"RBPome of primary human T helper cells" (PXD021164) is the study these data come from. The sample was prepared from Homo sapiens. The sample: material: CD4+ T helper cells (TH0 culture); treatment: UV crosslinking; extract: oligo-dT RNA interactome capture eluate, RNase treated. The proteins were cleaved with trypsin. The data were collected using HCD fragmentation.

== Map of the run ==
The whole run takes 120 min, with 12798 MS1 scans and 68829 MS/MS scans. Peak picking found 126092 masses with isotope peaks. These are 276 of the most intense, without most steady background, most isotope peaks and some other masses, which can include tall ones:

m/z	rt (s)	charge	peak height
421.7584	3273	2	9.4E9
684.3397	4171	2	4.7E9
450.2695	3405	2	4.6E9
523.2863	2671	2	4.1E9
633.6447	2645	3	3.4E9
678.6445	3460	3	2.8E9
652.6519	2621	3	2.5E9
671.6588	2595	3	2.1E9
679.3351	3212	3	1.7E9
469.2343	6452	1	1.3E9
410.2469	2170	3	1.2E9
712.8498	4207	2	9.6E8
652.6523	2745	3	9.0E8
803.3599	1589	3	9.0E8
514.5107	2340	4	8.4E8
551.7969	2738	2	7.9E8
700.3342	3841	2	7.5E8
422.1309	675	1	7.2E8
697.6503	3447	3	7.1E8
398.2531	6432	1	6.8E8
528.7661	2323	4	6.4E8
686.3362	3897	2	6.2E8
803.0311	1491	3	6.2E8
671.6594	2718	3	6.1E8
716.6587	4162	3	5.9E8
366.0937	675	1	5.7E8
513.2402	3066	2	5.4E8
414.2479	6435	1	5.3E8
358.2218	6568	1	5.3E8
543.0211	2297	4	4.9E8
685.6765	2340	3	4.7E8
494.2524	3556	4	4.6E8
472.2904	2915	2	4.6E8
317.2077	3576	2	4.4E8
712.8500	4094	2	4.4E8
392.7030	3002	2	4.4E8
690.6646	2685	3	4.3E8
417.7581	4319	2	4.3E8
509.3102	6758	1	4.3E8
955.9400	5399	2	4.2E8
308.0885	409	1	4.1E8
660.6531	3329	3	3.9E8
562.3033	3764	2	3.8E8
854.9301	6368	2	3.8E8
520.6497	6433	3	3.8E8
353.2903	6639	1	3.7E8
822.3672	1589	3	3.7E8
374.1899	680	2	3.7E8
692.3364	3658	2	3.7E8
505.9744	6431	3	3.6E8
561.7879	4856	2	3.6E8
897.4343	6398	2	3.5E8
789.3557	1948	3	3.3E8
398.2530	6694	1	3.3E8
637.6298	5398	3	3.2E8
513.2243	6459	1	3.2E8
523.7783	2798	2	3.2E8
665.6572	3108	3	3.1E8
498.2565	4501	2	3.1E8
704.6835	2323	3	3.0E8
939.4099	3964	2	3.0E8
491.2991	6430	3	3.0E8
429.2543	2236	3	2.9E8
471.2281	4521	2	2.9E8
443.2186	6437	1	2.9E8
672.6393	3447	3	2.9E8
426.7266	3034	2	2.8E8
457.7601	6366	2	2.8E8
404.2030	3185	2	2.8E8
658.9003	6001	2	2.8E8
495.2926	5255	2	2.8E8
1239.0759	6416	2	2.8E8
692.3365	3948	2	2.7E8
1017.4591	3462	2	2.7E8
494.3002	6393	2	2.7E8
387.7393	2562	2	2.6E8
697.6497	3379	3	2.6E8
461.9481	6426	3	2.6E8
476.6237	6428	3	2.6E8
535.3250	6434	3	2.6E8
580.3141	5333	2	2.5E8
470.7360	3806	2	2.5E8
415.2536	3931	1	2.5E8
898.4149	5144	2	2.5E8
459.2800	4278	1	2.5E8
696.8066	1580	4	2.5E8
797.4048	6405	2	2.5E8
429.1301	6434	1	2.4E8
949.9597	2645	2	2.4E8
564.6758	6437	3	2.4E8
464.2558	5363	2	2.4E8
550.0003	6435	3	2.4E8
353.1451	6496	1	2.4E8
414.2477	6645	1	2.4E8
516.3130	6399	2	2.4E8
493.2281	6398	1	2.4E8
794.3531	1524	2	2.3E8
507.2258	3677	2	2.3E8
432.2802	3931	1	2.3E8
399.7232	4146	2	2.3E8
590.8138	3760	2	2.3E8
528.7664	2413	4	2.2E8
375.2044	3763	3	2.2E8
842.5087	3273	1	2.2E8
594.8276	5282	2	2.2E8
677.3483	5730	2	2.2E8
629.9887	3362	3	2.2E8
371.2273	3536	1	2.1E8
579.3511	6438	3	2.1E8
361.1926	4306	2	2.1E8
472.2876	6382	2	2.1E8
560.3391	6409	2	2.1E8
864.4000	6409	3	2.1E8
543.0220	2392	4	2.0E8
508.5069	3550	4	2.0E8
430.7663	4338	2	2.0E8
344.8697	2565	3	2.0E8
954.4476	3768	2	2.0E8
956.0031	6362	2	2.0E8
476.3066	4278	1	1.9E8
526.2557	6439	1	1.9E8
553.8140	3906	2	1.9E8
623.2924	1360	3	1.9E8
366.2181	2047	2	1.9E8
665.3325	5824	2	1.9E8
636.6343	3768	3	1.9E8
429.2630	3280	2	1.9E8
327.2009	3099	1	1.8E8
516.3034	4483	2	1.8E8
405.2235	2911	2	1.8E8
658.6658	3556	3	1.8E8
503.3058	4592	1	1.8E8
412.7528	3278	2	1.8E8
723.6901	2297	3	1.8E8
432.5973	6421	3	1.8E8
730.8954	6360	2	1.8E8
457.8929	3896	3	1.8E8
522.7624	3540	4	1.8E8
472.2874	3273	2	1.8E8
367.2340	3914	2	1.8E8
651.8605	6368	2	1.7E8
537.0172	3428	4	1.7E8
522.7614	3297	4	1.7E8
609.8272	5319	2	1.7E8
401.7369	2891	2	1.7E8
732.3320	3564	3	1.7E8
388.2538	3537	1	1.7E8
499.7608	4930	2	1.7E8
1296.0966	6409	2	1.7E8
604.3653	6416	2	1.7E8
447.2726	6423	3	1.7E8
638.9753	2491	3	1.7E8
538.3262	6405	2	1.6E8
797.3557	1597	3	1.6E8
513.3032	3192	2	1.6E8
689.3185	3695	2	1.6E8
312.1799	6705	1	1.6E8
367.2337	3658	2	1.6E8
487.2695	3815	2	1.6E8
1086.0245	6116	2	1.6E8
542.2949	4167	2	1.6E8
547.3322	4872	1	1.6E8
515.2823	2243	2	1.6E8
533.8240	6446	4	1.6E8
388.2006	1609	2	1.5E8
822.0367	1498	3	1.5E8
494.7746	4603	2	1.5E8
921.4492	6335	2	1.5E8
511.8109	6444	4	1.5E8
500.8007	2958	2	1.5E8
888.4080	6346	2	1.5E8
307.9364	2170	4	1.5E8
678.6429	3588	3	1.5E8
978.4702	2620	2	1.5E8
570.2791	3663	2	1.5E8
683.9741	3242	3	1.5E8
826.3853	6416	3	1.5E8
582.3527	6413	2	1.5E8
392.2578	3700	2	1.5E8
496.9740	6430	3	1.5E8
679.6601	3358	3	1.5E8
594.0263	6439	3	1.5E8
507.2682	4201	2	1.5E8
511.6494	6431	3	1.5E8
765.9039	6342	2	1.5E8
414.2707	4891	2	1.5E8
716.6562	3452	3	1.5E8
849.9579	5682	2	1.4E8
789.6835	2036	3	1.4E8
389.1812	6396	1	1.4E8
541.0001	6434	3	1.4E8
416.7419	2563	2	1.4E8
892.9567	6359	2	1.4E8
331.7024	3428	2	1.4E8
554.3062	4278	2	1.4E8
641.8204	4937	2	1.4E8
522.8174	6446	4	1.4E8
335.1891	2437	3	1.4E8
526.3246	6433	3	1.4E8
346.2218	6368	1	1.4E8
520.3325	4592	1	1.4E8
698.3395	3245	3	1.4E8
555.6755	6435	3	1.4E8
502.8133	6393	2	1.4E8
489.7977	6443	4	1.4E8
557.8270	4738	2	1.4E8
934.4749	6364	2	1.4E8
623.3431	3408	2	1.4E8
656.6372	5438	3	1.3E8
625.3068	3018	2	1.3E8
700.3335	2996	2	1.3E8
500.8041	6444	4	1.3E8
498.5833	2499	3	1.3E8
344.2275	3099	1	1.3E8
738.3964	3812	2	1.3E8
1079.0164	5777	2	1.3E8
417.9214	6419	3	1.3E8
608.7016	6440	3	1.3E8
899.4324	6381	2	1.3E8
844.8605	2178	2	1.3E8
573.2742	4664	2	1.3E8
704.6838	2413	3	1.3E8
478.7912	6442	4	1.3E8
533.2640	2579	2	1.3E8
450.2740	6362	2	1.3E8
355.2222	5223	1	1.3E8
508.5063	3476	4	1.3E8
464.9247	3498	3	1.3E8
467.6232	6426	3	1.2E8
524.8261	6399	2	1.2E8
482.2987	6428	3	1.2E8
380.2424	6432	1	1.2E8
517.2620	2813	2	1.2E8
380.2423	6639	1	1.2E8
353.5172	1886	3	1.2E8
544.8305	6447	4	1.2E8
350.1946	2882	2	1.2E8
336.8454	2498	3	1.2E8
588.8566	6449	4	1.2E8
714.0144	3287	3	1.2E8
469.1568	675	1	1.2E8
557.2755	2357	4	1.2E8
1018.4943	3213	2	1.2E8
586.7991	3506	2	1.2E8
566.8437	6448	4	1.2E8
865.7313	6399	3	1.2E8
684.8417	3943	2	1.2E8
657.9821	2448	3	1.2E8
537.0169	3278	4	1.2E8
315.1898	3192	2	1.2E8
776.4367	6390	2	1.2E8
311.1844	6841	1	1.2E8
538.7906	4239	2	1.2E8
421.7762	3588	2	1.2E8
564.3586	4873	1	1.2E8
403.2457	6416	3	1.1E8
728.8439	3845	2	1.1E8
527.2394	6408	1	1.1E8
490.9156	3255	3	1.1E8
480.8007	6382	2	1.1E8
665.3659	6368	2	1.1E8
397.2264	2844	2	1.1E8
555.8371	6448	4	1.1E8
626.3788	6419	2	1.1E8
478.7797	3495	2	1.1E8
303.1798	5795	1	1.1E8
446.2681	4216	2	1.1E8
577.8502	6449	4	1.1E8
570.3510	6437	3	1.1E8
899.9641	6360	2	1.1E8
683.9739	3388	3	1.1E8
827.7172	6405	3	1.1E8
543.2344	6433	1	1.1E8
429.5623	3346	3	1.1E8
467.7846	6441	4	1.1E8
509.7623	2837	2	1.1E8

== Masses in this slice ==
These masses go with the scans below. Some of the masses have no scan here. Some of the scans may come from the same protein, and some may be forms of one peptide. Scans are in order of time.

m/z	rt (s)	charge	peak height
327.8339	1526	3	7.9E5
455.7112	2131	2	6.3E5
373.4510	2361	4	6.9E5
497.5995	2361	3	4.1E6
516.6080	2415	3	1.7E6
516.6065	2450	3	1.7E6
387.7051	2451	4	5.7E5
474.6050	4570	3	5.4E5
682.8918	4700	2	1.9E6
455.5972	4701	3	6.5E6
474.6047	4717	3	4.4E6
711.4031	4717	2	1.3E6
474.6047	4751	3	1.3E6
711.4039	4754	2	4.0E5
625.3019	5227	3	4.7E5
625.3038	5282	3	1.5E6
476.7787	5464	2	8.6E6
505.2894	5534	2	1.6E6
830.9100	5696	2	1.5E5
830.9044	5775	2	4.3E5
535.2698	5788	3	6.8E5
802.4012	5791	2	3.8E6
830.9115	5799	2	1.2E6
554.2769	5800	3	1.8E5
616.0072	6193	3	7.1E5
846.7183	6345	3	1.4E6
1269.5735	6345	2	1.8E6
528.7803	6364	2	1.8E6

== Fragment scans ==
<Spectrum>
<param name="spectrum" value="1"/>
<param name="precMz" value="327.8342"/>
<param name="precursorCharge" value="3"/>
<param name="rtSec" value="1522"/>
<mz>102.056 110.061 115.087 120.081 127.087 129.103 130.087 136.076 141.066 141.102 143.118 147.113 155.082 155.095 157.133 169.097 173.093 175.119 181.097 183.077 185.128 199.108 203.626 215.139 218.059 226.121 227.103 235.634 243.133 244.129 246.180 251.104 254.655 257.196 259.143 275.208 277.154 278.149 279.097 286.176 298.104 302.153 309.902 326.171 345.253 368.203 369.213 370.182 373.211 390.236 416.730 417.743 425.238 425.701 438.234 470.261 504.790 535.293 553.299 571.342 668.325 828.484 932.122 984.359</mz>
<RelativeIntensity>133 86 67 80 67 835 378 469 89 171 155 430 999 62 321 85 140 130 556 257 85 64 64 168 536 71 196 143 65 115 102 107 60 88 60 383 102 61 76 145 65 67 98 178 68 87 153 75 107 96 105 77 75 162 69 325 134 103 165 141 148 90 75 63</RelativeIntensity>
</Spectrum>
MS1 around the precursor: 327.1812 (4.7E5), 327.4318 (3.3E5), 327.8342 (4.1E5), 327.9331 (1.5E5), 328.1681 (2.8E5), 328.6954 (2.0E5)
Fragment matches: 147.113 y1 +K | 275.208 y2 +K | 390.236 y3 +D | 553.299 y4 +Y | 277.154 y4^2+ | 668.325 y5 +D | 370.182 y6^2+ +A | 243.133 b2 +LE | 129.103 y1-18 | 130.087 y1-17 | 257.196 y2-18 | 373.211 y3-17 | 535.293 y4-18 | 425.701 y7-18^2+ | 215.139 a2 | 286.176 a3 | 102.056 E immonium | 136.076 Y immonium
Possible identities:
1. LEADYDKK, 0.99
Protein: Regulator of nonsense transcripts 1 (UPF1, Q92900)

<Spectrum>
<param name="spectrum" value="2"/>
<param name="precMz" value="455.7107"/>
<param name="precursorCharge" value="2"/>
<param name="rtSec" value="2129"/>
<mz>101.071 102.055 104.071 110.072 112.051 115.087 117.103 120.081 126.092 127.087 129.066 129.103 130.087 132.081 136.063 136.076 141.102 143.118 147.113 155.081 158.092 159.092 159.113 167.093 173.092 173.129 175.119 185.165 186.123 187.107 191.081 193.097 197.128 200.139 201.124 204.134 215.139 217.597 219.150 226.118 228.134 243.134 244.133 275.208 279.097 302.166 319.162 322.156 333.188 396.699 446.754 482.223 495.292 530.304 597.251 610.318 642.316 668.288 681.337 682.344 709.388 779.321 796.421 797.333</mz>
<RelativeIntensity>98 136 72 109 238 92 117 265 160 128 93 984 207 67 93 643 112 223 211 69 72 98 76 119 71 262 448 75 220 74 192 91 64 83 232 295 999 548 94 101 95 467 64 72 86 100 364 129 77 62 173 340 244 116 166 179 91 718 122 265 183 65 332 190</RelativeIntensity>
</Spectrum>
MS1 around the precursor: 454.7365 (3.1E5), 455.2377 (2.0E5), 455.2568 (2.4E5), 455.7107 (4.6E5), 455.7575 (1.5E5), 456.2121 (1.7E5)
Compared with scan 1, this peptide measures about 71.07 Da lighter. The peaks in common include that scan's b2 and y1. Moved by the same mass: scan 1's y3 to 319.162 (y2 here), y4 to 482.223 (y3 here), y5 to 597.251 (y4 here).
Fragment matches: 147.113 y1 +K | 319.162 y2 +D(+57.02) | 482.223 y3 +Y | 597.251 y4 +D | 668.288 y5 +A | 797.333 y6 +E | 243.134 b2 +LE | 129.103 y1-18 | 130.087 y1-17 | 779.321 y6-18 | 215.139 a2 | 102.055 E immonium | 136.076 Y immonium
Possible identities:
1. LEADYD(+57.02)K, 0.75
2. another sequence or form, 0.25
Protein: Regulator of nonsense transcripts 1 (UPF1, Q92900), if the peptide is right

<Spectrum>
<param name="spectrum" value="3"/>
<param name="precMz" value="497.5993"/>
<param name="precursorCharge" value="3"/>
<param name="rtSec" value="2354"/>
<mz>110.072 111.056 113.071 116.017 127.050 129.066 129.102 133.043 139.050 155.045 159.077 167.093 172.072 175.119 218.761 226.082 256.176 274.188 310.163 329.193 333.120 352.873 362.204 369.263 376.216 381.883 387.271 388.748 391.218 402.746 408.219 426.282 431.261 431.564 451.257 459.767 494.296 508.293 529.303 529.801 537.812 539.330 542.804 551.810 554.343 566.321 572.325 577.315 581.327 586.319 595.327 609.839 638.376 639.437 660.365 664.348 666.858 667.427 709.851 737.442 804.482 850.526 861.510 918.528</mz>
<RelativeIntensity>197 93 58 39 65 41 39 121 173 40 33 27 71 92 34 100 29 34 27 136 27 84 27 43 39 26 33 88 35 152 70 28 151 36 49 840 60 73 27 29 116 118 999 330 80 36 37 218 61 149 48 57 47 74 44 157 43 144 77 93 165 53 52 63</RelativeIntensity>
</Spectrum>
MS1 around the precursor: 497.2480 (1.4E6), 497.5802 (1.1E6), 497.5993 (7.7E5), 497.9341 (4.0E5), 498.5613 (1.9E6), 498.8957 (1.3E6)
Fragment matches: 175.119 y1 +R | 274.188 y2 +V | 387.271 y3 +L | 638.376 y5 +NH | 737.442 y6 +V | 850.526 y7 +I | 494.296 y8^2+ +H | 537.812 y9^2+ +S | 566.321 y10^2+ +G | 609.839 y11^2+ +S | 660.365 y12^2+ +T | 172.072 b2 +GN | 256.176 y2-18 | 369.263 y3-18 | 529.303 y9-17^2+ | 155.045 b2-17 | 110.072 H immonium | 529.801 y9-17^2+ M+1
Possible identities:
1. GNTSGSHIVNHLVR, 0.99
Protein: Regulator of nonsense transcripts 1 (UPF1, Q92900)

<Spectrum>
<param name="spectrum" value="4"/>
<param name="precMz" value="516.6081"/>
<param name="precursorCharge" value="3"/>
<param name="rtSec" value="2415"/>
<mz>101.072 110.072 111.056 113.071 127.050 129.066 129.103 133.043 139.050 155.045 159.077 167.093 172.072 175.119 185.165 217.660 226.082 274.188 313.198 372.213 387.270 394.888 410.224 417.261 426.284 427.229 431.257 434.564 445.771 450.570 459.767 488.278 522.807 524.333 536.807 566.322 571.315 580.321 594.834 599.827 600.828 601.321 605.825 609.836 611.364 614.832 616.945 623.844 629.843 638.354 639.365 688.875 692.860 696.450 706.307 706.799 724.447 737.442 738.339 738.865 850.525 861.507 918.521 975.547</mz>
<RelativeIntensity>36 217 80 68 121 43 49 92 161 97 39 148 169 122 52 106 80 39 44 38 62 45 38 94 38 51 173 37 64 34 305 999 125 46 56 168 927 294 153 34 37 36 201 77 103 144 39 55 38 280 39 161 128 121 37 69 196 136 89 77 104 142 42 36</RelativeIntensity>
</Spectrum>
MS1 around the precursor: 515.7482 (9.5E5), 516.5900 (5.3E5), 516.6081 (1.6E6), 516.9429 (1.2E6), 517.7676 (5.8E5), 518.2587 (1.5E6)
Compared with scan 3, the neutral mass is about 57.03 Da heavier. The peaks in common include that scan's b2, y1, y2, y3, y6 and y7. Shifted by that mass, divided by the ion's charge: scan 3's y8^2+ to 522.807, y9^2+ to 566.322, y10^2+ to 594.834, y11^2+ to 638.354, y12^2+ to 688.875.
Fragment matches: 175.119 y1 +R | 274.188 y2 +V | 387.270 y3 +L | 524.333 y4 +H | 737.442 y6 +VN | 850.525 y7 +I | 522.807 y8^2+ +H(+57.02) | 566.322 y9^2+ +S | 594.834 y10^2+ +G | 638.354 y11^2+ +S | 688.875 y12^2+ +T | 172.072 b2 +GN | 155.045 b2-17 | 110.072 H immonium
Possible identities:
1. GNTSGSH(+57.02)IVNHLVR, 0.90
Protein: Regulator of nonsense transcripts 1 (UPF1, Q92900)

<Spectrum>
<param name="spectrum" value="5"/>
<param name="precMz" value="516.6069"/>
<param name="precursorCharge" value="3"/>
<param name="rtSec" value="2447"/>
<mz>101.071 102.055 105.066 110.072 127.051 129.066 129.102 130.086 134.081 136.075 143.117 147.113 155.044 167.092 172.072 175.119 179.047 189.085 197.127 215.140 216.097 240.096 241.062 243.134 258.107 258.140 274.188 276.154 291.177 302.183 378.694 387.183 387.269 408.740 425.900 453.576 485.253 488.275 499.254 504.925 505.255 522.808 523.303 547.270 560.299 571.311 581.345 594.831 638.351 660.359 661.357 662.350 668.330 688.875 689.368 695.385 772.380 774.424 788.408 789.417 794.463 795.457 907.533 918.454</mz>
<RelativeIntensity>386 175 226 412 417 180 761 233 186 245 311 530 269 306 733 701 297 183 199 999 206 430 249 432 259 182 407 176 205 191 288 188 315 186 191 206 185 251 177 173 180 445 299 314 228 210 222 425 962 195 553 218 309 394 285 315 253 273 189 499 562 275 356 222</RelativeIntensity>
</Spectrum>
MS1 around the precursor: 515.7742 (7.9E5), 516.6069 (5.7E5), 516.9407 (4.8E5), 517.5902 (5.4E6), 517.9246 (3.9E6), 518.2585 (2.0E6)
Same precursor as scan 4. A modification may sit on another residue here, which would move the fragments between the two sites. Shared peaks include that scan's b2, y1, y2, y3, y8^2+, y10^2+, y11^2+ and y12^2+.
Fragment matches: 175.119 y1 +R | 274.188 y2 +V | 387.269 y3 +L | 581.345 y4 +H(+57.02) | 291.177 y4^2+ | 695.385 y5 +N | 794.463 y6 +V | 907.533 y7 +I | 522.808 y8^2+ +H | 594.831 y10^2+ +GS | 638.351 y11^2+ +S | 425.900 y11^3+ | 688.875 y12^2+ +T | 172.072 b2 +GN | 155.044 b2-17 | 110.072 H immonium
Possible identities:
1. GNTSGSHIVNH(+57.02)LVR, 0.90
Protein: Regulator of nonsense transcripts 1 (UPF1, Q92900)

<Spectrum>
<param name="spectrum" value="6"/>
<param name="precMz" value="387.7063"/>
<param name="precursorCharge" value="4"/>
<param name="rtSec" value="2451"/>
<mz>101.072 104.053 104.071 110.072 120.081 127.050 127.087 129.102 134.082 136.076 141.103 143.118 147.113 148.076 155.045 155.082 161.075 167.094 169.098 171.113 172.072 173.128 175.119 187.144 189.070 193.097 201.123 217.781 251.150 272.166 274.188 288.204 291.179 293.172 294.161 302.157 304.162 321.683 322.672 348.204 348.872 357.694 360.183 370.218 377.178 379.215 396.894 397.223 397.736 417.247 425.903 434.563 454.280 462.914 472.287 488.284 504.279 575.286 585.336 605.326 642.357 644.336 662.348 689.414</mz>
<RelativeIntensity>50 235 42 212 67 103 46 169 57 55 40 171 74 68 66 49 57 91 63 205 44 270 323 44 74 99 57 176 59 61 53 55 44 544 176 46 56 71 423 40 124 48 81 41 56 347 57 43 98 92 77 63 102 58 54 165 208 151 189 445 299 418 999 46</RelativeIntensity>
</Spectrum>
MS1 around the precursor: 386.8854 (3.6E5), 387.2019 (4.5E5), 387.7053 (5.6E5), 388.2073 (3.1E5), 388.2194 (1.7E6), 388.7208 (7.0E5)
Fragment matches: 175.119 y1 +R | 274.188 y2 +V | 291.179 y4^2+ +H(+57.02)L | 348.204 y5^2+ +N | 397.736 y6^2+ +V | 454.280 y7^2+ +I | 348.872 y8^3+ +H | 396.894 y10^3+ +GS | 425.903 y11^3+ +S | 172.072 b2 +GN | 155.045 b2-17 | 110.072 H immonium
Possible identities:
1. GNTSGSHIVNH(+57.02)LVR, 0.40
2. another sequence or form, 0.60
Protein: Regulator of nonsense transcripts 1 (UPF1, Q92900), if the peptide is right

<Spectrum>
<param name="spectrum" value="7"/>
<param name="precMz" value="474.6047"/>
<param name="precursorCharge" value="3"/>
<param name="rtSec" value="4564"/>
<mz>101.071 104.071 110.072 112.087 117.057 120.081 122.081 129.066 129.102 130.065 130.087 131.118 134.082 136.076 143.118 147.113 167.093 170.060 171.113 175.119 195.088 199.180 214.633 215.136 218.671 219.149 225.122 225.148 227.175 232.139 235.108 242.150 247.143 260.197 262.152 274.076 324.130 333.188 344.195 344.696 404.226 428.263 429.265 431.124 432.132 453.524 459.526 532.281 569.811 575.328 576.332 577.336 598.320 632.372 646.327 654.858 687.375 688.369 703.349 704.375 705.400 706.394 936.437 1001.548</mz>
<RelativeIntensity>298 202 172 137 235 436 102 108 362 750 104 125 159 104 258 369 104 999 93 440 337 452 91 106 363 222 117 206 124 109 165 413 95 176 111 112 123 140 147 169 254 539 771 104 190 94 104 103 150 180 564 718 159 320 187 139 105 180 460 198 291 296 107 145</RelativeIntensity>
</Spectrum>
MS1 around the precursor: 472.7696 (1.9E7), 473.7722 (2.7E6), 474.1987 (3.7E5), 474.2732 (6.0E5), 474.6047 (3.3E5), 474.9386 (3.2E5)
Fragment matches: 147.113 y1 +K | 260.197 y2 +I | 1001.548 y8 | 569.811 y9^2+ +H | 598.320 y10^2+ +G | 654.858 y11^2+ +L | 227.175 b2 +LL | 706.394 b6 | 129.102 y1-18 | 130.087 y1-17 | 688.369 b6-18 | 344.696 b6-18^2+ | 199.180 a2 | 110.072 H immonium
Possible identities:
1. LLGHE(+57.02)VEDVIIK, 0.20
2. LLGH(+57.02)EVEDVIIK, 0.10
3. LLGHEVE(+57.02)DVIIK, 0.05
4. another sequence or form, 0.65
Protein: Regulator of nonsense transcripts 1 (UPF1, Q92900), if the peptide is right

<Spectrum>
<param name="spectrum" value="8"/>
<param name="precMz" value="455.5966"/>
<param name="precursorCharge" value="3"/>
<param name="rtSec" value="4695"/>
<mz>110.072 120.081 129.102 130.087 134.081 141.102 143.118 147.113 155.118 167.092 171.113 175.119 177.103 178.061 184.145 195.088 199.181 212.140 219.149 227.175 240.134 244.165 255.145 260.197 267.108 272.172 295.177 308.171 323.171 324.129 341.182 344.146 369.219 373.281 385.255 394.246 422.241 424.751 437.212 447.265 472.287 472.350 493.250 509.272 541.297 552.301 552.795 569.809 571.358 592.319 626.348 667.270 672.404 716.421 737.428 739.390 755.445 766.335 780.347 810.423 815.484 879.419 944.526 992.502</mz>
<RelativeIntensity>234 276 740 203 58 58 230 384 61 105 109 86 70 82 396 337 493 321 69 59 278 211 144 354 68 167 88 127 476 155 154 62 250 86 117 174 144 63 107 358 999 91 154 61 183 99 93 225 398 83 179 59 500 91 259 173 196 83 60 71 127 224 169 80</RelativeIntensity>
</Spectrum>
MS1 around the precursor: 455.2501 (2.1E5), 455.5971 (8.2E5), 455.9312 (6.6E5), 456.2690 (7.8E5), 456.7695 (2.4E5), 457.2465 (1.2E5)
Fragment matches: 147.113 y1 +K | 260.197 y2 +I | 373.281 y3 +I | 472.350 y4 +V | 716.421 y6 +ED | 815.484 y7 +V | 944.526 y8 +E | 541.297 y9^2+ +H | 569.809 y10^2+ +G | 626.348 y11^2+ +L | 227.175 b2 +LL | 992.502 b9 | 129.102 y1-18 | 130.087 y1-17 | 199.181 a2 | 308.171 int LGH | 324.129 int GHE | 344.146 int VED | 437.212 int LGHE | 110.072 H immonium
Possible identities:
1. LLGHEVEDVIIK, 0.99
Protein: Regulator of nonsense transcripts 1 (UPF1, Q92900)

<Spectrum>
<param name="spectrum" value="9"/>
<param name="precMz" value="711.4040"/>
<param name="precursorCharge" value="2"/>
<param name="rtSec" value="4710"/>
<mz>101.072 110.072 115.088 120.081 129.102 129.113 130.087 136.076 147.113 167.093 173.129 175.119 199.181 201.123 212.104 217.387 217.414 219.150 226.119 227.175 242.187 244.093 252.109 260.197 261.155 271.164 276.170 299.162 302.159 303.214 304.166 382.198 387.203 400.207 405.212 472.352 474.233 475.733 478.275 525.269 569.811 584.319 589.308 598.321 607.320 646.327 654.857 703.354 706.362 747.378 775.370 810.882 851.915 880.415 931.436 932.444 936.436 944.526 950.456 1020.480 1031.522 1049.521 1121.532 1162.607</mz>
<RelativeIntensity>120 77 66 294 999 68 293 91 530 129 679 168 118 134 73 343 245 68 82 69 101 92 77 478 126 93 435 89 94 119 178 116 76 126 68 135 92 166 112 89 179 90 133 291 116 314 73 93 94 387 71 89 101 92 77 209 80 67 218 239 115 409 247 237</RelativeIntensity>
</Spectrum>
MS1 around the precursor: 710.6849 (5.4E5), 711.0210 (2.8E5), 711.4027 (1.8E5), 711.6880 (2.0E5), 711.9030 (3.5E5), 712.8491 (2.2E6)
Relative to scan 8, this peptide measures about 57.03 Da heavier. Recurring here: scan 8's b2, y1, y2, y4 and y8. Shifted by that mass, divided by the ion's charge: scan 8's b9 to 1049.521, y9^2+ to 569.811, y10^2+ to 598.321, y11^2+ to 654.857.
Fragment matches: 147.113 y1 +K | 260.197 y2 +I | 472.352 y4 +VI | 944.526 y8 | 569.811 y9^2+ +H(+57.02) | 598.321 y10^2+ +G | 654.857 y11^2+ +L | 227.175 b2 +LL | 478.275 b4 +GH(+57.02) | 607.320 b5 +E | 950.456 b8 +VED | 475.733 b8^2+ | 1049.521 b9 +V | 525.269 b9^2+ | 1162.607 b10 +I | 129.102 y1-18 | 130.087 y1-17 | 242.187 y2-18 | 589.308 b5-18 | 932.444 b8-18 | 1031.522 b9-18 | 199.181 a2 | 110.072 H immonium
Possible identities:
1. LLGH(+57.02)EVEDVIIK, 0.90
Protein: Regulator of nonsense transcripts 1 (UPF1, Q92900)

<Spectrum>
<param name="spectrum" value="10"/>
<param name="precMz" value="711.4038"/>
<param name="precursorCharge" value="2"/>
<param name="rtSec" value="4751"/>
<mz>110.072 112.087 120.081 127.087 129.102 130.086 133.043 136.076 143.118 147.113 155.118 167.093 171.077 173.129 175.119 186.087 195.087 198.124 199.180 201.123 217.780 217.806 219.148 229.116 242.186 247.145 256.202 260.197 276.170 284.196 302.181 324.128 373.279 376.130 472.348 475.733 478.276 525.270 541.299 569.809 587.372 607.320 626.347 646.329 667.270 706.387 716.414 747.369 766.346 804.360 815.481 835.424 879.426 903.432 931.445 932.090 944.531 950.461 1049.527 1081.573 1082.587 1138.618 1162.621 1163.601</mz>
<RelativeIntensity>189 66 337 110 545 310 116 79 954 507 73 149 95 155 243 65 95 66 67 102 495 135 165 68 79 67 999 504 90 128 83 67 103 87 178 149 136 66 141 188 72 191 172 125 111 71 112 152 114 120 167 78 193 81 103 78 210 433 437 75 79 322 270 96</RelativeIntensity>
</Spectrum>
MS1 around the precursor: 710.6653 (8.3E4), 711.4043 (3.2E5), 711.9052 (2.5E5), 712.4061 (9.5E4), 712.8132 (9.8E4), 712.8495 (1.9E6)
The same precursor as scan 9. A modification may sit on another residue here, which would move the fragments between the two sites. Recurring here: scan 9's b8^2+, b9, b9^2+, b10, y1, y2, y4 and y8.
Fragment matches: 147.113 y1 +K | 260.197 y2 +I | 373.279 y3 +I | 472.348 y4 +V | 587.372 y5 +D | 716.414 y6 +E | 815.481 y7 +V | 944.531 y8 +E | 1081.573 y9 +H | 541.299 y9^2+ | 1138.618 y10 +G | 569.809 y10^2+ | 626.347 y11^2+ +L | 284.196 b2 +(+57.02)-LL | 478.276 b4 +GH | 607.320 b5 +E | 706.387 b6 +V | 835.424 b7 +E | 950.461 b8 +D | 475.733 b8^2+ | 1049.527 b9 +V | 525.270 b9^2+ | 1162.621 b10 +I | 129.102 y1-18 | 130.086 y1-17 | 242.186 y2-18 | 143.118 a1 | 256.202 a2 | 167.093 int GH-28 | 195.087 int GH | 201.123 int EV-28 | 229.116 int EV | 324.128 int GHE | 110.072 H immonium
Possible identities:
1. (+57.02)-LLGHEVEDVIIK, 0.85
2. another sequence or form, 0.15
Protein: Regulator of nonsense transcripts 1 (UPF1, Q92900)

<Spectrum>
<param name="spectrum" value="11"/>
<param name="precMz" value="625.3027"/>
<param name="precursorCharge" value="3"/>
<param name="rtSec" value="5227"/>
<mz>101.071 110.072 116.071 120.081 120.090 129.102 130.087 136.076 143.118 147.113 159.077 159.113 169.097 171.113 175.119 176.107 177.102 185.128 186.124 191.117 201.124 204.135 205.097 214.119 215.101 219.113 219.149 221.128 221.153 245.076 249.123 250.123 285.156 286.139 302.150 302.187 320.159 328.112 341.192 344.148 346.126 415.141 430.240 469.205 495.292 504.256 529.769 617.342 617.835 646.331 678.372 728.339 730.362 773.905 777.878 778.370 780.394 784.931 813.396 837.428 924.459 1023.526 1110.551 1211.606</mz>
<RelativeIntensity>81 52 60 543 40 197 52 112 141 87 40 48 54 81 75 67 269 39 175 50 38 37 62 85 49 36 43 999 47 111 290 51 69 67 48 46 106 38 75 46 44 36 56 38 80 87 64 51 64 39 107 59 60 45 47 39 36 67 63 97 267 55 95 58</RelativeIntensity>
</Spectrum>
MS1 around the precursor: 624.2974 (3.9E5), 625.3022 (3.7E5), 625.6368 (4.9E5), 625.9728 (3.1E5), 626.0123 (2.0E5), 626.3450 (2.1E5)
Fragment matches: 147.113 y1 +K | 341.192 y2 +H(+57.02) | 504.256 y3 +Y | 617.342 y4 +I | 780.394 y5 +Y | 837.428 y6 +G | 924.459 y7 +S | 1023.526 y8 +V | 1110.551 y9 +S | 1211.606 y10 +T | 728.339 y12^2+ +DE | 777.878 y13^2+ +V | 813.396 y14^2+ +A | 249.123 b2 +TF | 320.159 b3 +A | 129.102 y1-18 | 130.087 y1-17 | 302.150 b3-18 | 221.128 a2 | 143.118 int AV-28 | 171.113 int AV | 191.117 int FA-28 | 215.101 int VD | 219.113 int FA | 245.076 int DE | 286.139 int AVD | 328.112 int DET-18 | 346.126 int DET | 110.072 H immonium | 120.081 F immonium | 136.076 Y immonium
Possible identities:
1. TFAVDETSVSGYIYH(+57.02)K, 0.75
2. another sequence or form, 0.25
Protein: Regulator of nonsense transcripts 1 (UPF1, Q92900), if the peptide is right

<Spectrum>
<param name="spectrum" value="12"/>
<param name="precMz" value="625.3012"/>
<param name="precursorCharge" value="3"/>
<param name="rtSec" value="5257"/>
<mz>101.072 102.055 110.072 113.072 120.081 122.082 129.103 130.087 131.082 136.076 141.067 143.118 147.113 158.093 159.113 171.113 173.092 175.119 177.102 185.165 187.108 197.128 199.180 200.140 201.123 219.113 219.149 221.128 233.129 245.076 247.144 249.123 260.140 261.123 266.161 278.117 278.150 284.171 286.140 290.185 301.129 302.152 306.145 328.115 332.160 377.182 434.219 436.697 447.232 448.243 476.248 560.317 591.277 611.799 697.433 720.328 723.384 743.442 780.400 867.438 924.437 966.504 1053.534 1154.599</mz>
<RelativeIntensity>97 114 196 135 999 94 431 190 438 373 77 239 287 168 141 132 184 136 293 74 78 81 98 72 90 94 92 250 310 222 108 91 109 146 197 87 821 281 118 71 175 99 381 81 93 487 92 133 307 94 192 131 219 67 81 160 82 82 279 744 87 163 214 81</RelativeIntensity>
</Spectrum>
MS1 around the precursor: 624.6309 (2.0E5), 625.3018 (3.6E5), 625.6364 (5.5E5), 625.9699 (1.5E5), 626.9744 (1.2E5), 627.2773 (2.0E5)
Fragment matches: 147.113 y1 +K | 284.171 y2 +H | 447.232 y3 +Y | 560.317 y4 +I | 723.384 y5 +Y | 780.400 y6 +G | 867.438 y7 +S | 434.219 y7^2+ | 966.504 y8 +V | 1053.534 y9 +S | 1154.599 y10 +T | 306.145 b2 +(+57.02)-TF | 377.182 b3 +A | 476.248 b4 +V | 591.277 b5 +D | 720.328 b6 +E | 129.103 y1-18 | 130.087 y1-17 | 266.161 y2-18 | 131.082 a1 | 278.150 a2 | 143.118 int AV-28 | 159.113 int SV-28 | 171.113 int AV | 187.108 int SV | 219.113 int FA | 245.076 int DE | 286.140 int AVD | 301.129 int YH | 102.055 E immonium | 110.072 H immonium | 120.081 F immonium | 136.076 Y immonium
Possible identities:
1. (+57.02)-TFAVDETSVSGYIYHK, 0.75
2. another sequence or form, 0.25
Protein: Regulator of nonsense transcripts 1 (UPF1, Q92900), if the peptide is right

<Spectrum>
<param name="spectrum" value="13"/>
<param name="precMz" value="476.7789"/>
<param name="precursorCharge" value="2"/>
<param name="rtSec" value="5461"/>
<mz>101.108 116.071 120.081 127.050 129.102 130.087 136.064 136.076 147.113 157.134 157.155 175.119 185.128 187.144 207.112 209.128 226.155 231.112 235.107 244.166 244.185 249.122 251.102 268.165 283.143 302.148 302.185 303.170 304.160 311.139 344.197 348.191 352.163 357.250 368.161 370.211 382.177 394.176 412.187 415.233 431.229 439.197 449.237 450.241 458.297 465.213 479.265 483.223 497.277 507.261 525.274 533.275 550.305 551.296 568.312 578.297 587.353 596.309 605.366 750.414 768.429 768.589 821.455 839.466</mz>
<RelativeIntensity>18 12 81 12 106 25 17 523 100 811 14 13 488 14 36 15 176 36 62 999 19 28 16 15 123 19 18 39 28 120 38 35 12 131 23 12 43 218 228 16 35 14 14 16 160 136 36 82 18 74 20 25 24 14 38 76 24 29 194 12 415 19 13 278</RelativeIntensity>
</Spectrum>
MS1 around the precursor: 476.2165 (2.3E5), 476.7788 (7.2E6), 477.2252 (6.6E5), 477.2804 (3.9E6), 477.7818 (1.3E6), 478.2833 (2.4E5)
Fragment matches: 147.113 y1 +K | 244.166 y2 +P | 357.250 y3 +L | 458.297 y4 +T | 605.366 y5 +F | 768.429 y6 +Y | 839.466 y7 +A | 185.128 b2 +IA | 348.191 b3 +Y | 596.309 b5 +FT | 129.102 y1-18 | 130.087 y1-17 | 226.155 y2-18 | 587.353 y5-18 | 750.414 y6-18 | 821.455 y7-18 | 578.297 b5-18 | 157.134 a2 | 568.312 a5 | 207.112 int AY-28 | 231.112 int FT-18 | 235.107 int AY | 249.122 int FT | 283.143 int YF-28 | 311.139 int YF | 382.177 int AYF | 394.176 int YFT-18 | 412.187 int YFT | 483.223 int AYFT | 525.274 int YFTL | 101.108 K immonium | 120.081 F immonium | 136.076 Y immonium
Possible identities:
1. IAYFTLPK, 0.99
Protein: Regulator of nonsense transcripts 1 (UPF1, Q92900)

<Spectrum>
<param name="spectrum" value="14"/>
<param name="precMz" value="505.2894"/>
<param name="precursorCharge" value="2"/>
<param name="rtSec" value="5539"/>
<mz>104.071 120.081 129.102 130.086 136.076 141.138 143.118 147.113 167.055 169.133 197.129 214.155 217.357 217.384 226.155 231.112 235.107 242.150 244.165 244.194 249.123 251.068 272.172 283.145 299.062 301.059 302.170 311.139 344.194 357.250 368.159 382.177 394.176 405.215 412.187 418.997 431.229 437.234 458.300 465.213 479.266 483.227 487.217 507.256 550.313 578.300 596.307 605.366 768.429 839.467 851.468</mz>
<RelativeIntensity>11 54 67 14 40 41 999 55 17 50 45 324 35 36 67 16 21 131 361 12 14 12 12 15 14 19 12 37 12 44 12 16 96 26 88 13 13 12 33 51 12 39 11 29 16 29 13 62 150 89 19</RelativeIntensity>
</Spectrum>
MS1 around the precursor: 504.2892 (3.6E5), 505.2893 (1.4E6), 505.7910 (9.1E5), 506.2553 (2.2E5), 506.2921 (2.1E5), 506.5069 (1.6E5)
Relative to scan 13, this peptide measures about 57.02 Da heavier. Shared peaks include scan 13's y1, y2, y3, y4, y5, y6 and y7. Shifted by that mass: that scan's b2 to 242.150, b3 to 405.215.
Fragment matches: 147.113 y1 +K | 244.165 y2 +P | 357.250 y3 +L | 458.300 y4 +T | 605.366 y5 +F | 768.429 y6 +Y | 839.467 y7 +A | 242.150 b2 +(+57.02)-IA | 405.215 b3 +Y | 129.102 y1-18 | 130.086 y1-17 | 226.155 y2-18 | 143.118 a1 | 214.155 a2 | 231.112 int FT-18 | 235.107 int AY | 249.123 int FT | 283.145 int YF-28 | 311.139 int YF | 382.177 int AYF | 394.176 int YFT-18 | 412.187 int YFT | 483.227 int AYFT | 120.081 F immonium | 136.076 Y immonium
Possible identities:
1. (+57.02)-IAYFTLPK, 0.90
Protein: Regulator of nonsense transcripts 1 (UPF1, Q92900)

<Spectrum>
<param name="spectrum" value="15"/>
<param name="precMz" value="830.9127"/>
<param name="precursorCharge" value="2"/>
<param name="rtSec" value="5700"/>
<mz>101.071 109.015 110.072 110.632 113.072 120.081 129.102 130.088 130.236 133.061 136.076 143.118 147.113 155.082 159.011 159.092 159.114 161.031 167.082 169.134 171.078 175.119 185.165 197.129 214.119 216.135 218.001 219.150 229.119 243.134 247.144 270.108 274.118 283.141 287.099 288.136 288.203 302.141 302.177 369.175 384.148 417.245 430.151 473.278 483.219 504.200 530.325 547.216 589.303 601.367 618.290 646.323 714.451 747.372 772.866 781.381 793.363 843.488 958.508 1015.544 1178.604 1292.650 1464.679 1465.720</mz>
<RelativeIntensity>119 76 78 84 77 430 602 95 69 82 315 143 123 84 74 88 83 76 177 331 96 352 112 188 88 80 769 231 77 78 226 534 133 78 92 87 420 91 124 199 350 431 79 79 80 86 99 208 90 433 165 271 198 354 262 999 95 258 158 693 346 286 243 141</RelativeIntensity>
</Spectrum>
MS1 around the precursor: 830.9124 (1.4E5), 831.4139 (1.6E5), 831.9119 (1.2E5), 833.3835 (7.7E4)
Fragment matches: 175.119 y1 +R | 288.203 y2 +L | 417.245 y3 +E | 530.325 y4 +I | 601.367 y5 +A | 714.451 y6 +I | 843.488 y7 +E | 958.508 y8 +D | 1015.544 y9 +G | 1178.604 y10 +Y | 1292.650 y11 +N | 1464.679 y12 +D(+57.02) | 781.381 y13^2+ +P | 197.129 b2 +VP | 369.175 b3 +D(+57.02) | 483.219 b4 +N | 772.866 y13-17^2+ | 169.134 a2 | 243.134 int EI | 270.108 int PD(+57.02) | 287.099 int D(+57.02)N | 547.216 int PD(+57.02)NY | 136.076 Y immonium
Possible identities:
1. VPD(+57.02)NYGDEIAIELR, 0.90
Protein: Regulator of nonsense transcripts 1 (UPF1, Q92900)

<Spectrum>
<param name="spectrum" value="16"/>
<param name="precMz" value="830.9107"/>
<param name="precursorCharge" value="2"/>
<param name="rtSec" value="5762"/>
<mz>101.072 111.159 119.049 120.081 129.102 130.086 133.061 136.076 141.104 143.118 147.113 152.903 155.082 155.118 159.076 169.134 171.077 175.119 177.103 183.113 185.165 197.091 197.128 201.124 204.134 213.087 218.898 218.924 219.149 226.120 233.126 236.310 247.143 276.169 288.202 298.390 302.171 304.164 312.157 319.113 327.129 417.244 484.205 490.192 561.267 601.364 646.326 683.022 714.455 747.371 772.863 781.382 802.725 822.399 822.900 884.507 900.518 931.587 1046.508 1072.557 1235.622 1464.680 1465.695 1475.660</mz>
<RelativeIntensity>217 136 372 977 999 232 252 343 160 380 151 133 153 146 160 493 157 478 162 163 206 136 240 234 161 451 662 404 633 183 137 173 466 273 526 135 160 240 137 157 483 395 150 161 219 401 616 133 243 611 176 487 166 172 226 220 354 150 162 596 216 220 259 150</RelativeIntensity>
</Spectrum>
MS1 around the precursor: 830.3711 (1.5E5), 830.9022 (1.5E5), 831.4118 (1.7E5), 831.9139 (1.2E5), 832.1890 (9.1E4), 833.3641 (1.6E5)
Same precursor as scan 15. A modification may sit on another residue here, which would move the fragments between the two sites. The peaks in common include scan 15's b2, y1, y2, y3, y5, y6, y12 and y13^2+.
Fragment matches: 175.119 y1 +R | 288.202 y2 +L | 417.244 y3 +E | 601.364 y5 +AI | 714.455 y6 +I | 900.518 y7 +E(+57.02) | 1072.557 y9 +GD | 1235.622 y10 +Y | 1464.680 y12 +DN | 781.382 y13^2+ +P | 197.128 b2 +VP | 312.157 b3 +D | 772.863 y13-17^2+ | 169.134 a2 | 822.399 precursor-17^2+ | 327.129 int PDN | 490.192 int PDNY | 136.076 Y immonium | 822.900 precursor-17^2+ M+1 | 1465.695 y12 M+1
Possible identities:
1. VPDNYGDE(+57.02)IAIELR, 0.75
2. another sequence or form, 0.25
Protein: Regulator of nonsense transcripts 1 (UPF1, Q92900), if the peptide is right

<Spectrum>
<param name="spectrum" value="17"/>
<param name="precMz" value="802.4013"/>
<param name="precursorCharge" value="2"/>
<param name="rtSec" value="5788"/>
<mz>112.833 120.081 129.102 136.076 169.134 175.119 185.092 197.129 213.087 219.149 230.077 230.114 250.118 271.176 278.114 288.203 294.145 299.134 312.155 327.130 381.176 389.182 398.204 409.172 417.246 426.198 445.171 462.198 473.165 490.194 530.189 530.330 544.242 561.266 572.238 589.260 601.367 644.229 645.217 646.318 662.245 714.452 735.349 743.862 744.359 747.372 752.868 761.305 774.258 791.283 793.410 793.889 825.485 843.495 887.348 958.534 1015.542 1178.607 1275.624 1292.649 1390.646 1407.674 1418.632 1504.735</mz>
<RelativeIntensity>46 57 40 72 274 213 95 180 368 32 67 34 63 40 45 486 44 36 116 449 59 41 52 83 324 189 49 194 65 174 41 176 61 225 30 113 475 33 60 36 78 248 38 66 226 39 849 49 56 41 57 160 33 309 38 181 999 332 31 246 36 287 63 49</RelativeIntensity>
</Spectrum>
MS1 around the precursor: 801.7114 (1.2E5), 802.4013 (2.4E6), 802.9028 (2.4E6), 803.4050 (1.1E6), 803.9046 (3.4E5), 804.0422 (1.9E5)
Against scan 15, this peptide measures about 57.02 Da lighter. The peaks in common include scan 15's y3, y4, y5, y6, y7, y9, y10 and y11. Moved by the same mass, divided by the ion's charge: that scan's b3 to 312.155, b4 to 426.198, y12 to 1407.674, y13^2+ to 752.868.
Fragment matches: 175.119 y1 +R | 288.203 y2 +L | 417.246 y3 +E | 530.330 y4 +I | 601.367 y5 +A | 714.452 y6 +I | 843.495 y7 +E | 1015.542 y9 +GD | 1178.607 y10 +Y | 1292.649 y11 +N | 1407.674 y12 +D | 1504.735 y13 +P | 752.868 y13^2+ | 197.129 b2 +VP | 312.155 b3 +D | 426.198 b4 +N | 589.260 b5 +Y | 761.305 b7 +GD | 271.176 y2-17 | 825.485 y7-18 | 1275.624 y11-17 | 1390.646 y12-17 | 743.862 y13-18^2+ | 744.359 y13-17^2+ | 294.145 b3-18 | 409.172 b4-17 | 572.238 b5-17 | 169.134 a2 | 398.204 a4 | 561.266 a5 | 793.889 precursor-17^2+ | 185.092 int PD-28 | 213.087 int PD | 230.077 int DN | 250.118 int NY-28 | 278.114 int NY | 327.130 int PDN | 490.194 int PDNY | 662.245 int PDNYGD | 136.076 Y immonium
Possible identities:
1. VPDNYGDEIAIELR, 0.99
Protein: Regulator of nonsense transcripts 1 (UPF1, Q92900)

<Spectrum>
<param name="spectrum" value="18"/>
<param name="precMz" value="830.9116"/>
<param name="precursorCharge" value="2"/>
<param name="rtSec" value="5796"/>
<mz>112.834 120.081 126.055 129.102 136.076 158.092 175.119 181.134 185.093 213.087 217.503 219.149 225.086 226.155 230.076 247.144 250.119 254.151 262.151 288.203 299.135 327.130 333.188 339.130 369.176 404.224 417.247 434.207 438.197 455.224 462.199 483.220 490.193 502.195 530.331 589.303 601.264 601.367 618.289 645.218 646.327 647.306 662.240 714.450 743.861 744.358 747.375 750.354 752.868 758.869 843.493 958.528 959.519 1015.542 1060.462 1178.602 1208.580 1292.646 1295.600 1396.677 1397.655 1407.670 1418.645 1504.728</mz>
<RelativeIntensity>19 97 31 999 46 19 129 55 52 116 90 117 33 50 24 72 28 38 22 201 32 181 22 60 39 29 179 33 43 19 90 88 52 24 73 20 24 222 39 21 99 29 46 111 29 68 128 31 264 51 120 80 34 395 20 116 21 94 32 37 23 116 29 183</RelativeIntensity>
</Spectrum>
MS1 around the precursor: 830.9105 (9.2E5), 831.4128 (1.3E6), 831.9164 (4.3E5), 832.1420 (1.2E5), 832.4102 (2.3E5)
Same precursor as scan 15, but 2 min later. A modification may sit on another residue here, which would move the fragments between the two sites. The peaks in common include scan 15's y4, y5, y6, y7, y8, y9, y10 and y11.
Fragment matches: 175.119 y1 +R | 288.203 y2 +L | 417.247 y3 +E | 530.331 y4 +I | 601.367 y5 +A | 714.450 y6 +I | 843.493 y7 +E | 958.528 y8 +D | 1015.542 y9 +G | 1178.602 y10 +Y | 1292.646 y11 +N | 1407.670 y12 +D | 1504.728 y13 +P | 752.868 y13^2+ | 254.151 b2 +(+57.02)-VP | 369.176 b3 +D | 483.220 b4 +N | 1060.462 b9 | 158.092 y1-17 | 743.861 y13-18^2+ | 744.358 y13-17^2+ | 129.102 a1 | 226.155 a2 | 455.224 a4 | 185.093 int PD-28 | 213.087 int PD | 230.076 int DN | 327.130 int PDN | 490.193 int PDNY | 662.240 int PDNYGD | 136.076 Y immonium
Possible identities:
1. (+57.02)-VPDNYGDEIAIELR, 0.85
2. another sequence or form, 0.15
Protein: Regulator of nonsense transcripts 1 (UPF1, Q92900)

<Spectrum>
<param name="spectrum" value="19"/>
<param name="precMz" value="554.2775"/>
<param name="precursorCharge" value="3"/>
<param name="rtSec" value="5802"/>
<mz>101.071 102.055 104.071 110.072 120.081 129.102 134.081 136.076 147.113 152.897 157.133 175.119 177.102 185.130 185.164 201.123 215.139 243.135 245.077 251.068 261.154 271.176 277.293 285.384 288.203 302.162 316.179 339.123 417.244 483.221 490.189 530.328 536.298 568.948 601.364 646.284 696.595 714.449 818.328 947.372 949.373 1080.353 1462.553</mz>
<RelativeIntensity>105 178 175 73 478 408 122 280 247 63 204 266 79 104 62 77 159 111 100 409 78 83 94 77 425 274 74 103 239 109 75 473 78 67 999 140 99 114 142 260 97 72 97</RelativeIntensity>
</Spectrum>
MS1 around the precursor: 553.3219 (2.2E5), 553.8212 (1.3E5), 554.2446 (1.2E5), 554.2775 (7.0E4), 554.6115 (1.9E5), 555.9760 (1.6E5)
Same neutral mass as scan 15, at another charge, but 2 min later. A modification may sit on another residue here, which would move the fragments between the two sites. The peaks in common include that scan's b4, y1, y2, y3, y4, y5 and y6.
Fragment matches: 175.119 y1 +R | 288.203 y2 +L | 417.244 y3 +E | 530.328 y4 +I | 601.364 y5 +A | 714.449 y6 +I | 483.221 b4 | 646.284 b5 +Y | 818.328 b7 +GD | 947.372 b8 +E | 271.176 y2-17 | 129.102 a1 | 157.133 int IA-28 | 185.130 int IA | 215.139 int EI-28 | 243.135 int EI | 245.077 int DE | 490.189 int PDNY | 102.055 E immonium | 136.076 Y immonium
Possible identities:
1. (+57.02)-VPDNYGDEIAIELR, 0.65
2. VPD(+57.02)NYGDEIAIELR, 0.05
3. another sequence or form, 0.30
Protein: Regulator of nonsense transcripts 1 (UPF1, Q92900), if the peptide is right

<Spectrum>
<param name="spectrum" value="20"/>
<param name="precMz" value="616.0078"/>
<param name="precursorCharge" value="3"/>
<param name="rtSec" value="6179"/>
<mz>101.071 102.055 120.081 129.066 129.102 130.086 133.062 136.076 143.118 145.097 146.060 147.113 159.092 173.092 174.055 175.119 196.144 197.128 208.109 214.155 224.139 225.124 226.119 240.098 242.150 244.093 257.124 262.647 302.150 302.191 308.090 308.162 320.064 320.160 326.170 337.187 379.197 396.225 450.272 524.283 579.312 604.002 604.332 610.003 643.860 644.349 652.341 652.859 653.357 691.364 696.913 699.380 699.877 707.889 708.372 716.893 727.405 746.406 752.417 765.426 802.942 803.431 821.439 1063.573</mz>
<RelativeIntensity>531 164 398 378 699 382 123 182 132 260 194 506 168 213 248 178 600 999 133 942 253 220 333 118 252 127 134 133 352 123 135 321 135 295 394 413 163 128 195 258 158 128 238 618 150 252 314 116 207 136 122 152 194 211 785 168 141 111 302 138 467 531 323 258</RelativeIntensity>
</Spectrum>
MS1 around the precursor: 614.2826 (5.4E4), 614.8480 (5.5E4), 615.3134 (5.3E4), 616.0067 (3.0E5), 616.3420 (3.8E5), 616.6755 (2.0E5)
Fragment matches: 147.113 y1 +K | 337.187 y2 +W(+3.99) | 450.272 y3 +L | 579.312 y4 +E | 821.439 y6 +LE | 1063.573 y8 +NK | 652.859 y10^2+ +QI | 716.893 y11^2+ +Q | 752.417 y12^2+ +A | 802.942 y13^2+ +T | 242.150 b2 +QI | 129.102 y1-18 | 130.086 y1-17 | 320.160 y2-17 | 803.431 y6-18 | 643.860 y10-18^2+ | 644.349 y10-17^2+ | 707.889 y11-18^2+ | 708.372 y11-17^2+ | 224.139 b2-18 | 225.124 b2-17 | 326.170 b3-17 | 396.225 b4-18 | 524.283 b5-18 | 652.341 b6-18 | 765.426 b7-18 | 746.406 b13-18^2+ | 101.071 a1 | 214.155 a2 | 610.003 precursor-18^3+ | 145.097 int TA-28 | 173.092 int TA | 257.124 int QQ | 102.055 E immonium | 159.092 W immonium
Possible identities:
1. QITAQQINKLEELW(+3.99)K, 0.90
Protein: Regulator of nonsense transcripts 1 (UPF1, Q92900)

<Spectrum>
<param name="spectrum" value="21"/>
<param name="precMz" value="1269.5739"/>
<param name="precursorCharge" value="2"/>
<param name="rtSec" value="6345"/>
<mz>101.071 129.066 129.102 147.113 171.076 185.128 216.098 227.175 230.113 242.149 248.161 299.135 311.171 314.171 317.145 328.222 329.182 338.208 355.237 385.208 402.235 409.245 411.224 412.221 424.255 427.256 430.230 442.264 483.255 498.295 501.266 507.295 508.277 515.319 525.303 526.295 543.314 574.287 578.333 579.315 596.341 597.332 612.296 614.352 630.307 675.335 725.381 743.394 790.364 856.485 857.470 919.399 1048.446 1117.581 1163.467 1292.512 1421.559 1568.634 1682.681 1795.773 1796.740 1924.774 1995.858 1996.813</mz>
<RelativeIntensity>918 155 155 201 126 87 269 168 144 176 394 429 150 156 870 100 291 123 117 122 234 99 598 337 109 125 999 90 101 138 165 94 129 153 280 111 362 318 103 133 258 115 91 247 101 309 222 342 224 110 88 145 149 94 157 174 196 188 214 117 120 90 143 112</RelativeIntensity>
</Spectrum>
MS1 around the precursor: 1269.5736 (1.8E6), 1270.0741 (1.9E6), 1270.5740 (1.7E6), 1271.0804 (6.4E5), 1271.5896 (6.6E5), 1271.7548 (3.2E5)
Fragment matches: 147.113 y1 +K | 248.161 y2 +T | 411.224 y3 +Y | 574.287 y4 +Y | 675.335 y5 +T | 790.364 y6 +D | 919.399 y7 +E | 1048.446 y8 +E | 1163.467 y9 +D | 1292.512 y10 +E | 1421.559 y11 +E | 1568.634 y12 +F | 1682.681 y13 +N | 317.145 b3 +TSQ | 430.230 b4 +L | 543.314 b5 +L | 614.352 b6 +A | 743.394 b7 +E | 856.485 b8 +L | 1117.581 b10 +NF | 129.102 y1-18 | 171.076 b2-18 | 299.135 b3-18 | 412.221 b4-18 | 525.303 b5-18 | 596.341 b6-18 | 725.381 b7-18 | 402.235 a4 | 515.319 a5 | 185.128 int LA | 216.098 int SQ | 227.175 int LL | 242.149 int QL | 311.171 int SQL-18 | 314.171 int LAE | 329.182 int SQL | 355.237 int QLL | 427.256 int LLAE | 442.264 int SQLL | 101.071 Q immonium
Possible identities:
1. TSQLLAELNFEEDEEDTYYTK, 0.99
Protein: Regulator of nonsense transcripts 1 (UPF1, Q92900)

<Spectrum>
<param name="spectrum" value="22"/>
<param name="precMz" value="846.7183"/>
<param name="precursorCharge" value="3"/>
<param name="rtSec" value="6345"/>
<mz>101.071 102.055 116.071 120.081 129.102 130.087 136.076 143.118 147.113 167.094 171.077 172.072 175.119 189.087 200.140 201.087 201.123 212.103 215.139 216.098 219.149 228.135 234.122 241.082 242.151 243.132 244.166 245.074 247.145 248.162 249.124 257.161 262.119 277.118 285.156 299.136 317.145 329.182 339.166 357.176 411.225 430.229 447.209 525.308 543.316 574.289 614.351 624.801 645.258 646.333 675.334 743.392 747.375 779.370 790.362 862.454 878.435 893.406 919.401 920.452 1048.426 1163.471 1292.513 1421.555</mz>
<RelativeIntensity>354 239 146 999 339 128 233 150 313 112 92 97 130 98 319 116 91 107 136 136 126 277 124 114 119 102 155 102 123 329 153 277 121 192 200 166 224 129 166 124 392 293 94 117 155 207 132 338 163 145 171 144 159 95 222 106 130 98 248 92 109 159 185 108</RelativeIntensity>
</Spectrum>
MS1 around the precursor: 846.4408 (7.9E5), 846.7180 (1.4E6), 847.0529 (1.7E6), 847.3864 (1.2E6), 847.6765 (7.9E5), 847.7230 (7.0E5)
The same neutral mass as scan 21, at another charge and at about the same time. The peaks in common include scan 21's y3, y4, y5, y6, y7, y9, y10 and y11.
Fragment matches: 147.113 y1 +K | 248.162 y2 +T | 411.225 y3 +Y | 574.289 y4 +Y | 675.334 y5 +T | 790.362 y6 +D | 919.401 y7 +E | 1163.471 y9 +DE | 1292.513 y10 +E | 1421.555 y11 +E | 189.087 b2 +TS | 317.145 b3 +Q | 430.229 b4 +L | 543.316 b5 +L | 614.351 b6 +A | 743.392 b7 +E | 129.102 y1-18 | 130.087 y1-17 | 116.071 y2-17^2+ | 171.077 b2-18 | 299.136 b3-18 | 525.308 b5-18 | 200.140 int LN-28 | 201.087 int AE | 215.139 int EL-28 | 216.098 int SQ | 228.135 int LN | 234.122 int NF-28 | 242.151 int QL | 243.132 int EL | 245.074 int ED | 249.124 int FE-28 | 262.119 int NF | 277.118 int FE | 329.182 int SQL | 339.166 int ELN-18 | 357.176 int ELN | 101.071 Q immonium | 102.055 E immonium | 120.081 F immonium | 136.076 Y immonium
Possible identities:
1. TSQLLAELNFEEDEEDTYYTK, 0.99
Protein: Regulator of nonsense transcripts 1 (UPF1, Q92900)

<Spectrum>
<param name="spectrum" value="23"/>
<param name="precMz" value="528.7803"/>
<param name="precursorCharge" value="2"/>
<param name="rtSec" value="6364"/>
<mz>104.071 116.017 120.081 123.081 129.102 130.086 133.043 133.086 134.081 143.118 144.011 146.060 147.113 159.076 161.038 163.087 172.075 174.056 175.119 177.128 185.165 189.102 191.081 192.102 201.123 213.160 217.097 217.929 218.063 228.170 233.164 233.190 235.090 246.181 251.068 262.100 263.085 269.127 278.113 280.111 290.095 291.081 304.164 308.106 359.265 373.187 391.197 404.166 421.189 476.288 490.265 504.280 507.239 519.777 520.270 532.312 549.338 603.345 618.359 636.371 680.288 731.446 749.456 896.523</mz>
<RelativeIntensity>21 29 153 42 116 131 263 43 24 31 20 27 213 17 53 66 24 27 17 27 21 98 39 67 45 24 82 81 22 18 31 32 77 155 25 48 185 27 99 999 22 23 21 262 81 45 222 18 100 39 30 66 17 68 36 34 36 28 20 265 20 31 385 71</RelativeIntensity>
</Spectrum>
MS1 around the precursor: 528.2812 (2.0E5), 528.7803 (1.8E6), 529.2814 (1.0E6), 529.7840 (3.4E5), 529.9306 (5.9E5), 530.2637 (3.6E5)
Fragment matches: 147.113 y1 +K | 246.181 y2 +V | 359.265 y3 +L | 549.338 y4 +W(+3.99) | 636.371 y5 +S | 749.456 y6 +L | 896.523 y7 +F | 308.106 b2 +C(+57.02)F | 421.189 b3 +L | 129.102 y1-18 | 130.086 y1-17 | 228.170 y2-18 | 532.312 y4-17 | 618.359 y5-18 | 731.446 y6-18 | 290.095 b2-18 | 680.288 b5-18 | 133.043 a1 | 280.111 a2 | 519.777 precursor-18^2+ | 520.270 precursor-17^2+ | 185.165 int LV-28 | 201.123 int LS | 213.160 int LV | 278.113 int SW(+3.99) | 304.164 int W(+3.99)L | 373.187 int LSW(+3.99)-18 | 391.197 int LSW(+3.99) | 490.265 int SW(+3.99)LV | 504.280 int LSW(+3.99)L | 120.081 F immonium
Possible identities:
1. C(+57.02)FLSW(+3.99)LVK, 0.90
Protein: Regulator of nonsense transcripts 1 (UPF1, Q92900)

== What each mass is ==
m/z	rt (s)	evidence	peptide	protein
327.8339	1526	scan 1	LEADYDKK	UPF1
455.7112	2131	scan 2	LEADYD(+57.02)K (uncertain)	UPF1, if the peptide is right
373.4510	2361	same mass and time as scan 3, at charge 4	GNTSGSHIVNHLVR	UPF1
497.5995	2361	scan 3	GNTSGSHIVNHLVR	UPF1
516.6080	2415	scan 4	GNTSGSH(+57.02)IVNHLVR	UPF1
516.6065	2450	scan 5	GNTSGSHIVNH(+57.02)LVR	UPF1
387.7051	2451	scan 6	GNTSGSHIVNH(+57.02)LVR (only a guess)	UPF1, if the peptide is right
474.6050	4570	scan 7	LLGHE(+57.02)VEDVIIK (only a guess)	UPF1, if the peptide is right
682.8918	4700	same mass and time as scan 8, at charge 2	LLGHEVEDVIIK	UPF1
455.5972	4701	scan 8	LLGHEVEDVIIK	UPF1
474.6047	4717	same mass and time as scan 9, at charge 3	LLGH(+57.02)EVEDVIIK	UPF1
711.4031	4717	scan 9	LLGH(+57.02)EVEDVIIK	UPF1
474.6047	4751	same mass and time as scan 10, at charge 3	(+57.02)-LLGHEVEDVIIK	UPF1
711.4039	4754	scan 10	(+57.02)-LLGHEVEDVIIK	UPF1
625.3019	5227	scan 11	TFAVDETSVSGYIYH(+57.02)K (uncertain)	UPF1, if the peptide is right
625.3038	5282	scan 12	(+57.02)-TFAVDETSVSGYIYHK (uncertain)	UPF1, if the peptide is right
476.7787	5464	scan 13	IAYFTLPK	UPF1
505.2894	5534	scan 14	(+57.02)-IAYFTLPK	UPF1
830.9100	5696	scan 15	VPD(+57.02)NYGDEIAIELR	UPF1
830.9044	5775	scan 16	VPDNYGDE(+57.02)IAIELR (uncertain)	UPF1, if the peptide is right
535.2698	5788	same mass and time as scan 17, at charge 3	VPDNYGDEIAIELR	UPF1
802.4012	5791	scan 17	VPDNYGDEIAIELR	UPF1
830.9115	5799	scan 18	(+57.02)-VPDNYGDEIAIELR	UPF1
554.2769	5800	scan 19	(+57.02)-VPDNYGDEIAIELR (uncertain)	UPF1, if the peptide is right
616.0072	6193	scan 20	QITAQQINKLEELW(+3.99)K	UPF1
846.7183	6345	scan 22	TSQLLAELNFEEDEEDTYYTK	UPF1
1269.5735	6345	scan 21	TSQLLAELNFEEDEEDTYYTK	UPF1
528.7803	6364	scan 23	C(+57.02)FLSW(+3.99)LVK	UPF1

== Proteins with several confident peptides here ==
- Scans 1, 3, 4, 5, 8, 9, 10, 13, 14, 15, 17, 18, 20, 21, 22 and 23: 8 peptides of Regulator of nonsense transcripts 1 (UPF1, Q92900). These scans cover residues 96-116, 149-162, 237-244, 256-270, 312-319, 342-349, 394-407 and 456-467 of its 1129 residues. Scans 2, 6, 7, 11, 12, 16 and 19 may belong here too.